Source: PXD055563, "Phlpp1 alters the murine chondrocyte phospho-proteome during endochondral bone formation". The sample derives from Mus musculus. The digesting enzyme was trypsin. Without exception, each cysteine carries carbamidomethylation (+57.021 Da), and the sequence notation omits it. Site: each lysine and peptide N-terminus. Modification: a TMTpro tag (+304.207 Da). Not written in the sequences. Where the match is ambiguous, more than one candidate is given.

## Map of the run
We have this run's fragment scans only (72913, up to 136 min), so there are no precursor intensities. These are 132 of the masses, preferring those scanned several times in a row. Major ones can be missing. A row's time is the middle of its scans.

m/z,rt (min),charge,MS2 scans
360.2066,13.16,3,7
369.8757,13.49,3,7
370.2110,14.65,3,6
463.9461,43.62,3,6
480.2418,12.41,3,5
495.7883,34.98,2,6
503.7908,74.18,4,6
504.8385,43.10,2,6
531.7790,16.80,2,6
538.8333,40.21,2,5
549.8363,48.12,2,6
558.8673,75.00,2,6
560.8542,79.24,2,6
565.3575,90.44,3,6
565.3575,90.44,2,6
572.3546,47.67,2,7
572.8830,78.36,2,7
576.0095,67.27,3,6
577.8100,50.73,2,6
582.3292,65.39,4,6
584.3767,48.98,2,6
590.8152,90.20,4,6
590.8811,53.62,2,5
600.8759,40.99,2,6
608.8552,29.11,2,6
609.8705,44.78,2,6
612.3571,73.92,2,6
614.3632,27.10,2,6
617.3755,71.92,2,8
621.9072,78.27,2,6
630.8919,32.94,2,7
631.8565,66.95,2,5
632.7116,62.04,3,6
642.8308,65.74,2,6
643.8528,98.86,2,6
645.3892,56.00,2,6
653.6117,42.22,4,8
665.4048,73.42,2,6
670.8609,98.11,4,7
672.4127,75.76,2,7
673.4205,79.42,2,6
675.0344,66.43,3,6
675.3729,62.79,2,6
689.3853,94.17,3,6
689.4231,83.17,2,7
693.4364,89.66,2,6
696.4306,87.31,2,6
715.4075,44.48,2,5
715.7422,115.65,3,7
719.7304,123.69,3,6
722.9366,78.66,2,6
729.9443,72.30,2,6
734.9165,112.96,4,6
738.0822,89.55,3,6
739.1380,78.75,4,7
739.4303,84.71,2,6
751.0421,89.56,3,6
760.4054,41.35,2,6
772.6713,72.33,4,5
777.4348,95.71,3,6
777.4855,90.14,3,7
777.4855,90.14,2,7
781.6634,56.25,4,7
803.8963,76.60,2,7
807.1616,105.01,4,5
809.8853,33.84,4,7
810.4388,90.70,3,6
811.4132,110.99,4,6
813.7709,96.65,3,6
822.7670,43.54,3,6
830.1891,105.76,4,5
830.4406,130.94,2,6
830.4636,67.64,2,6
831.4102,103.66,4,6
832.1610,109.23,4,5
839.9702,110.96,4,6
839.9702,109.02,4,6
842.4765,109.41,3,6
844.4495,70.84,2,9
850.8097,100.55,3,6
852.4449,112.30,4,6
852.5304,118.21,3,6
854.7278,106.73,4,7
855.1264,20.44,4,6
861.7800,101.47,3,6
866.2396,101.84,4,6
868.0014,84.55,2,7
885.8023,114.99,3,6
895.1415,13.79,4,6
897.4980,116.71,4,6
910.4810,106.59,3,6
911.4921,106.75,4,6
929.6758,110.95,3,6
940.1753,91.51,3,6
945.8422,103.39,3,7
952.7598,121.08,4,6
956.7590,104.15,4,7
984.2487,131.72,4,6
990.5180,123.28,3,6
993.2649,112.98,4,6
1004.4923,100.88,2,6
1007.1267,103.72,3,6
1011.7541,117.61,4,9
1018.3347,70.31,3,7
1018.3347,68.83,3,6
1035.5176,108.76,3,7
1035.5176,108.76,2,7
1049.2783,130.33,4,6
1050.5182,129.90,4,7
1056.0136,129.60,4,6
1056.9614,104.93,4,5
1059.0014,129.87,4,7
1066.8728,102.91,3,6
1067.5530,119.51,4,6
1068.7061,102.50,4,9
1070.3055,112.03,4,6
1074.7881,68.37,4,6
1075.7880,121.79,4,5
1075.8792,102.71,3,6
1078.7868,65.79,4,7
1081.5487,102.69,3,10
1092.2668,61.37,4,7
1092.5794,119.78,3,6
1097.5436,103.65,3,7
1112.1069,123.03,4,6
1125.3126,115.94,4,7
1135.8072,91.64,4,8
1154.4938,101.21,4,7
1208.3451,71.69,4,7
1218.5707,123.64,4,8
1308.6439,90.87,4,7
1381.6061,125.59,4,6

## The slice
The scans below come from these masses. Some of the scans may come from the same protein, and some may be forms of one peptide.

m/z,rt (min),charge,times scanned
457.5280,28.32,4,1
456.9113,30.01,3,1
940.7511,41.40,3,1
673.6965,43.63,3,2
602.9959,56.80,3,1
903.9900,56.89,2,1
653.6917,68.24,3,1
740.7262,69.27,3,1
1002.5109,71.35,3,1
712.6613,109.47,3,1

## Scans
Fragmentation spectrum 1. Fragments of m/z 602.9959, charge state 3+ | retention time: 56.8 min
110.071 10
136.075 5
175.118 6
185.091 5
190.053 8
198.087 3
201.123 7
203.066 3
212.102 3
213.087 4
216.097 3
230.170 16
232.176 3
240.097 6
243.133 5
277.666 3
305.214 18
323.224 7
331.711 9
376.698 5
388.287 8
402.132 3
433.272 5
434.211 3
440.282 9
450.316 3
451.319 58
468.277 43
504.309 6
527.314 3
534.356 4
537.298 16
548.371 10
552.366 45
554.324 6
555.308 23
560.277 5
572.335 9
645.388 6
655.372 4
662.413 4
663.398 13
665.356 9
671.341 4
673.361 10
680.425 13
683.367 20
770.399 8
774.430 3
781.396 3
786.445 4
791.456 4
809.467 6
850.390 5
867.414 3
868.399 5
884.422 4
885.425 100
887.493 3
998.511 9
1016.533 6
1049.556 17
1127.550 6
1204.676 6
Peak assignments: Imm-Y 136.075 | int. SQ-H2O 198.087 | int. SD 203.066 | int. SQ 216.097 | int. LE 243.133 | intact tag 305.214 | y3-H2O 2+ 331.711 | a1 440.282 | y1 451.319 | b1 468.277 | a2 527.314 | y2-H2O 534.356 | b2-H2O 537.298 | y2 552.366 | b2 555.308 | a3 655.372 | y3-H2O 662.413 | y3-NH3 663.398 | b3-H2O 665.356 | y3 680.425 | b3 683.367 | b4 770.399 | y4-H2O 791.456 | y4 809.467 | b5-H2O 867.414 | b5-NH3 868.399 | b5 885.425 | b6 998.511 | b7 1127.550
Suggested sequence: YSQSDLEQTK 99%
Source protein: Structural maintenance of chromosomes protein 1A (Smc1a, Q9CU62)

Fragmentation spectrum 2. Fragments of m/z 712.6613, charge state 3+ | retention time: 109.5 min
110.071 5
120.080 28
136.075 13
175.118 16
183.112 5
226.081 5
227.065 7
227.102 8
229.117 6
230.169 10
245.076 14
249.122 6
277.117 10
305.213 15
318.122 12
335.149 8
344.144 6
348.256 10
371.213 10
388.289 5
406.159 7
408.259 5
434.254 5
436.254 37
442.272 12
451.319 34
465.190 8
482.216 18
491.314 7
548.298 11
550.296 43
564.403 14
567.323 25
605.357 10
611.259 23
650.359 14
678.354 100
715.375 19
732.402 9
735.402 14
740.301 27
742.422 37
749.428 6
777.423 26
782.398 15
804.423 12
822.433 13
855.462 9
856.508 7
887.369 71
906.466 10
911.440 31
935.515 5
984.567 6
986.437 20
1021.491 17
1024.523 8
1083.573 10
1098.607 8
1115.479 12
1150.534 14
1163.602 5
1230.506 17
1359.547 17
Peak assignments: Imm-F 120.080 | y1 175.118 | int. ED-H2O 227.065 | int. VE 229.117 | int. ED 245.076 | int. FE-CO 249.122 | int. FE 277.117 | intact tag 305.213 | y2-NH3 318.122 | y2 335.149 | int. VED 344.144 | int. FEE 406.159 | a1 408.259 | b1 436.254 | y3-NH3 465.190 | y3 482.216 | b2 550.296 | y4 611.259 | a3 650.359 | b3 678.354 | y5 740.301 | a4 749.428 | b4 777.423 | y6 887.369 | b5 906.466 | y7 986.437 | b6 1021.491 | y8 1115.479 | b7 1150.534 | y9 1230.506 | y10 1359.547
Suggested sequence: MNQVEDEVFEEFCR 99%
Source protein: Structural maintenance of chromosomes protein 1A (Smc1a, Q9CU62)

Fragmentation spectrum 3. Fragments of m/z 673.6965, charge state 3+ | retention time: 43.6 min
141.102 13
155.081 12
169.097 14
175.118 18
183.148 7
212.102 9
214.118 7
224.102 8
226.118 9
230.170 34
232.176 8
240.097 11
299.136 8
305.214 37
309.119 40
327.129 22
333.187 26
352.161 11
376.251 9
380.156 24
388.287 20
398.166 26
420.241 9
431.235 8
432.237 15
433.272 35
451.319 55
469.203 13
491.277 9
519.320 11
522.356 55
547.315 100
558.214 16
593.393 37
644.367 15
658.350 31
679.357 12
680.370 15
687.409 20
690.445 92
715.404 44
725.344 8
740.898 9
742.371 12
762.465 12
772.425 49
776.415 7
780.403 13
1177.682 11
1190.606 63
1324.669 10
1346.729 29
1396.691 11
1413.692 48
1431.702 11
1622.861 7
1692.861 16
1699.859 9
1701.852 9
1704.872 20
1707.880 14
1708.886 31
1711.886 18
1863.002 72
Peak assignments: int. GPG 212.102 | int. PAG 226.118 | int. GPGS 299.136 | intact tag 305.214 | int. GGDP 327.129 | b1 433.272 | y1 451.319 | a2 519.320 | y2 522.356 | b2 547.315 | y3 593.393 | b3 644.367 | y13-H2O 2+ 679.357 | a4 687.409 | y4 690.445 | b4 715.404 | b5 772.425
Suggested sequence: QNPAGPGSSGGDPAAK 99%
Source protein: PRKC apoptosis WT1 regulator protein (Pawr, Q925B0)

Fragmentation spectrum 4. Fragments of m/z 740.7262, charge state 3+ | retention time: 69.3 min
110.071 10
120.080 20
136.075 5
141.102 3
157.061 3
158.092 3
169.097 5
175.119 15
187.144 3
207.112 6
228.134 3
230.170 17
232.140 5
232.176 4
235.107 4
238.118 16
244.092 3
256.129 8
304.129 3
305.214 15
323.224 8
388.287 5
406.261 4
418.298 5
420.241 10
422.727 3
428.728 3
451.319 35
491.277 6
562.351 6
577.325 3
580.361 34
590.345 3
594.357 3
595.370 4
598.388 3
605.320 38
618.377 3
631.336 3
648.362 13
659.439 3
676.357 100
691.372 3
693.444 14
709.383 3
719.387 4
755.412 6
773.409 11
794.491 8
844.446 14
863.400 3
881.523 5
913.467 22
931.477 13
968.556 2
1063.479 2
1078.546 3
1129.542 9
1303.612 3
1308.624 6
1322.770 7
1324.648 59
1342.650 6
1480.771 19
Peak assignments: Imm-F 120.080 | int. AP-CO 141.102 | int. AP 169.097 | int. SF-CO 207.112 | int. SF 235.107 | int. PAS-H2O 238.118 | int. PAS 256.129 | intact tag 305.214 | b1 420.241 | y1 451.319 | b2 491.277 | y2-H2O 562.351 | a3 577.325 | y2 580.361 | b3 605.320 | a4 648.362 | b4 676.357 | y3 693.444 | b5 773.409 | y4 794.491 | b6 844.446 | y5 881.523 | b7-H2O 913.467 | b7 931.477 | y6 968.556 | b8 1078.546
Suggested sequence: DANAPASFSSSSTLEK 99%
Source protein: PRKC apoptosis WT1 regulator protein (Pawr, Q925B0)

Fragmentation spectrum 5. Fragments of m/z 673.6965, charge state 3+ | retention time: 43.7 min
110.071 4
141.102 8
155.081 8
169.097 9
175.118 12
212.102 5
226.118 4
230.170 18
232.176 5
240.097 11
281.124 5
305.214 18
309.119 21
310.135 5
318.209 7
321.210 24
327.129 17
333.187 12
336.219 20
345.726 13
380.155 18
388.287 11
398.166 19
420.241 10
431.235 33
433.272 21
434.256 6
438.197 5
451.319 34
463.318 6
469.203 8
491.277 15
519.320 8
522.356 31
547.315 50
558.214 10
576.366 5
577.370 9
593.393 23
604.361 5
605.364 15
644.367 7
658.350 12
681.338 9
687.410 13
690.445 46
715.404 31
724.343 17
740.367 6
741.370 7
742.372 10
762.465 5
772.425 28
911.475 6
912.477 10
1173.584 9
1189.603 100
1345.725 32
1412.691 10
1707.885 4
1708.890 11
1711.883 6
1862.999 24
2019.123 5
The same precursor as scan 3 and at about the same time. The peaks in common include scan 3's b2, b3, b4, b5, y1, y2, y3 and y4.
Peak assignments: int. GPG 212.102 | int. PAG 226.118 | intact tag 305.214 | int. GGDP 327.129 | y4 2+ 345.726 | b1 433.272 | y1 451.319 | a2 519.320 | y2 522.356 | b2 547.315 | y3-NH3 576.366 | y3 593.393 | b3 644.367 | a4 687.410 | y4 690.445 | b4 715.404 | b5 772.425
Suggested sequence: QNPAGPGSSGGDPAAK 99%
Source protein: PRKC apoptosis WT1 regulator protein (Pawr, Q925B0)

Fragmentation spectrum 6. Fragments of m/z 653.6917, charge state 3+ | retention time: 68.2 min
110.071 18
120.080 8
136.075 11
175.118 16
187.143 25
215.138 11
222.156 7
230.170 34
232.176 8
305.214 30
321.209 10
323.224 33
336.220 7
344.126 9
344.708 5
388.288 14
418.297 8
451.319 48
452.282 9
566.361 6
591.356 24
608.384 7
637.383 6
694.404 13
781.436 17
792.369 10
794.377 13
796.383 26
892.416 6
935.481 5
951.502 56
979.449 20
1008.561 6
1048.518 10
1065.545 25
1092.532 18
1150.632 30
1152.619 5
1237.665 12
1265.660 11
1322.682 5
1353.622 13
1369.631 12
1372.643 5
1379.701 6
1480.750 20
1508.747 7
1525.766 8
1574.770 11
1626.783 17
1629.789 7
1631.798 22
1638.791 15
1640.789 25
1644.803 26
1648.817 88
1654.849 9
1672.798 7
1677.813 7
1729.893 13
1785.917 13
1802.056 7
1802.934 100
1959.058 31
Peak assignments: Imm-F 120.080 | intact tag 305.214 | int. PMD 344.126 | b3-NH3 2+ 344.708 | y1 451.319 | b1 452.282 | b2-NH3 591.356 | b2 608.384 | y3 637.383 | y4 694.404 | y5 781.436 | b5 951.502 | y7 1008.561 | b6-NH3 1048.518 | b6 1065.545 | a8 1237.665 | b8 1265.660 | b9 1322.682 | b10 1379.701 | a11 1480.750 | b11 1508.747 | precursor 1959.058
Suggested sequence: FRPMDNLSGGEK 99%
Source protein: Structural maintenance of chromosomes protein 1A (Smc1a, Q9CU62)

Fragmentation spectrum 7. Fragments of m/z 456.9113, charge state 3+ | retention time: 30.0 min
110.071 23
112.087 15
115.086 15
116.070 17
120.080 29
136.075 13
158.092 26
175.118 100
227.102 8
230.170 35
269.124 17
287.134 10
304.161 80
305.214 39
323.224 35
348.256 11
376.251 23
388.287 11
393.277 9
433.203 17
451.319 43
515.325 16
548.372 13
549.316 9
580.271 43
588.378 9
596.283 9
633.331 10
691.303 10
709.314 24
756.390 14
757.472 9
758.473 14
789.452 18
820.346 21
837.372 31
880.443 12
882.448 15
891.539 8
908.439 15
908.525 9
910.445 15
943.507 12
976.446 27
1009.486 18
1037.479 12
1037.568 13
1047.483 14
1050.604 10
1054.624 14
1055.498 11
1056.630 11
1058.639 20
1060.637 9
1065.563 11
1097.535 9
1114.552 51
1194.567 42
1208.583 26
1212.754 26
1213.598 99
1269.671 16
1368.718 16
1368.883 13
Peak assignments: Imm-R-NH3 112.087 | Imm-F 120.080 | y1-NH3 158.092 | y1 175.118 | y2-NH3 287.134 | y2 304.161 | intact tag 305.214 | a1 348.256 | b1 376.251 | y3 433.203 | b2-NH3 515.325 | y4 580.271 | y5-H2O 691.303 | y5 709.314 | b4 789.452 | y6-NH3 820.346 | y6 837.372 | y7-NH3 976.446 | a6 1037.568 | b6 1065.563 | precursor 1368.718
Suggested sequence: ARQEFEER 99%
Source protein: Structural maintenance of chromosomes protein 1A (Smc1a, Q9CU62)

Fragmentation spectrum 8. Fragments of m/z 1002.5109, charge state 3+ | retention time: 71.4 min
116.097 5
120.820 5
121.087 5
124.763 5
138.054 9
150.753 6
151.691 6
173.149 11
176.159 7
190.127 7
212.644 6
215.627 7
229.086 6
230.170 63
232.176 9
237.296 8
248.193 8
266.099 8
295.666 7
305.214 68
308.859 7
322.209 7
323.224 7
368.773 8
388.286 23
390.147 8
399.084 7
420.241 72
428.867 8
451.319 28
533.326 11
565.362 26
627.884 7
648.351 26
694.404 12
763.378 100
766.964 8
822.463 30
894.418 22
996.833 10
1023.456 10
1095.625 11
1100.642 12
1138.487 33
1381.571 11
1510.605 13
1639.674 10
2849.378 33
Peak assignments: intact tag 305.214 | b1 420.241 | y1 451.319 | b2 533.326 | y2 565.362 | y5 2+ 627.884 | b3 648.351 | y3 694.404 | b4 763.378 | y4 822.463 | b5 894.418 | precursor-NH3 3+ 996.833 | b6 1023.456 | b7 1138.487 | b9 1381.571 | b10 1510.605
Suggested sequence: DLDDMEDENEQLKQENK 99%
Source protein: PRKC apoptosis WT1 regulator protein (Pawr, Q925B0)

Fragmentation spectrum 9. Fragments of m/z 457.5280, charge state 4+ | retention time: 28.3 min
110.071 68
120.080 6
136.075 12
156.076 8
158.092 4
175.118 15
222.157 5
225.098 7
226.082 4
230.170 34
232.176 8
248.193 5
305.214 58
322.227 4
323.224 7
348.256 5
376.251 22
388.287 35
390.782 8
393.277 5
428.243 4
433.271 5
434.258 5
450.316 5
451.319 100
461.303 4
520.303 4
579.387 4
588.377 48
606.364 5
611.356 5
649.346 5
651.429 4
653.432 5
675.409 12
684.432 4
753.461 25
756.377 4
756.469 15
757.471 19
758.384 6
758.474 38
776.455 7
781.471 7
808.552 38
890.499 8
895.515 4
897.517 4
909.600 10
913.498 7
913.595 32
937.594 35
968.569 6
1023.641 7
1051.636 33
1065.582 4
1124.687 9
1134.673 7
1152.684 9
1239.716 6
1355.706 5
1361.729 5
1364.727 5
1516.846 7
Peak assignments: Imm-H 110.071 | int. SH 225.098 | intact tag 305.214 | a1 348.256 | b1 376.251 | y1 451.319 | y2 588.377 | b6-H2O 2+ 611.356 | y3 675.409 | y4 776.455 | b2 808.552 | y5 890.499 | a3 909.600 | b3 937.594 | a4 1023.641 | b4 1051.636 | a5 1124.687 | b5-H2O 1134.673 | b5 1152.684 | b6 1239.716
Suggested sequence: AKENTSHK 99%
Source protein: Structural maintenance of chromosomes protein 1A (Smc1a, Q9CU62)

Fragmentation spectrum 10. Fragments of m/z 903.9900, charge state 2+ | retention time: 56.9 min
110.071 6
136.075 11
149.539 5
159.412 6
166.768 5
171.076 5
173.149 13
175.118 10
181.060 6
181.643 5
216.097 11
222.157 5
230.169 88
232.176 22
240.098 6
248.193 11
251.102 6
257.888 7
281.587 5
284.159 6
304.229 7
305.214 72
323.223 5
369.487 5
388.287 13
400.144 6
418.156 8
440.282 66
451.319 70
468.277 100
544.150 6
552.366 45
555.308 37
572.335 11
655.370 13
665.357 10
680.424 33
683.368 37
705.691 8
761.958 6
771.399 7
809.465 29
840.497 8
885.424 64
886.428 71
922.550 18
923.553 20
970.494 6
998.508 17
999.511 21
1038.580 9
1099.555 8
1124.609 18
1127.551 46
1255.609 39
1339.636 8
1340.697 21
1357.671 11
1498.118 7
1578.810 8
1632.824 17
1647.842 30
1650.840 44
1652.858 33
The same neutral mass as scan 1, in a different charge state and at about the same time. The peaks in common include scan 1's b3, b5, b6, b7, y1, y2, y3 and y4.
Peak assignments: Imm-Y 136.075 | int. SQ 216.097 | intact tag 305.214 | int. SQSD 418.156 | a1 440.282 | y1 451.319 | b1 468.277 | y2 552.366 | b2 555.308 | a3 655.370 | b3-H2O 665.357 | y3 680.424 | b3 683.368 | y4 809.465 | b5 885.424 | b5 isotope 886.428 | y5 922.550 | y5 isotope 923.553 | b6 998.508 | a7 1099.555 | y7 1124.609 | b7 1127.551 | b8 1255.609 | b9-NH3 1339.636
Suggested sequence: YSQSDLEQTK 99%
Source protein: Structural maintenance of chromosomes protein 1A (Smc1a, Q9CU62)

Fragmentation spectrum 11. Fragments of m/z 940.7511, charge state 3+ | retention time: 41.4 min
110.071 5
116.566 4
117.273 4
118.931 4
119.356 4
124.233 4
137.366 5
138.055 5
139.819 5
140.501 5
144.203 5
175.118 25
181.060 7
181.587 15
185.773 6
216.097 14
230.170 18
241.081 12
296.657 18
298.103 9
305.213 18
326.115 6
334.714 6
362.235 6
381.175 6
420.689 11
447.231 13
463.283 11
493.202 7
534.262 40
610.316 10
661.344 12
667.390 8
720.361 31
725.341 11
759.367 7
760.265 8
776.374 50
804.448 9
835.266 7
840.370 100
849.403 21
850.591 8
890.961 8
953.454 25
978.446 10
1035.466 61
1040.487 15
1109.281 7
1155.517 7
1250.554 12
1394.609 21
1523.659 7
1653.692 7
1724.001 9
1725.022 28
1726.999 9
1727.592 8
Peak assignments: y1 175.118 | int. SQ 216.097 | intact tag 305.213 | b1 362.235 | y4 447.231 | b2 463.283 | y5 534.262 | b3 610.316 | b4-CH4SO 661.344 | y7 720.361 | b4 725.341 | b5-CH4SO 776.374 | b5 840.370 | y8 849.403 | b6 953.454 | y9 978.446 | y10 1035.466 | b7 1040.487 | y12 1250.554 | y14 1394.609 | y15 1523.659
Suggested sequence: GTM[Oxidation]DDISQEEGSSQGEESVSGSQR 99%
Source protein: Structural maintenance of chromosomes protein 1A (Smc1a, Q9CU62)

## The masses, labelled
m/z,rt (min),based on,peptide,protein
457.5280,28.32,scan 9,AKENTSHK,Smc1a
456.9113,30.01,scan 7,ARQEFEER,Smc1a
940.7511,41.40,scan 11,GTM[Oxidation]DDISQEEGSSQGEESVSGSQR,Smc1a
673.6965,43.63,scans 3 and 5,QNPAGPGSSGGDPAAK,Pawr
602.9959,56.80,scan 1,YSQSDLEQTK,Smc1a
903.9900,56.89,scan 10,YSQSDLEQTK,Smc1a
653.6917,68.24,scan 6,FRPMDNLSGGEK,Smc1a
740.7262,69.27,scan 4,DANAPASFSSSSTLEK,Pawr
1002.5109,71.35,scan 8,DLDDMEDENEQLKQENK,Pawr
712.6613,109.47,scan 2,MNQVEDEVFEEFCR,Smc1a

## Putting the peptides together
- Scans 1, 2, 6, 7, 9, 10 and 11: 6 peptides of Structural maintenance of chromosomes protein 1A (Smc1a, Q9CU62). These scans cover residues 301-308, 346-353, 714-723, 769-782, 945-968 and 1122-1133 of its 1233 residues.
- Scans 3, 4, 5 and 8: 3 peptides of PRKC apoptosis WT1 regulator protein (Pawr, Q925B0). These scans cover residues 31-46, 248-263 and 306-322 of its 333 residues.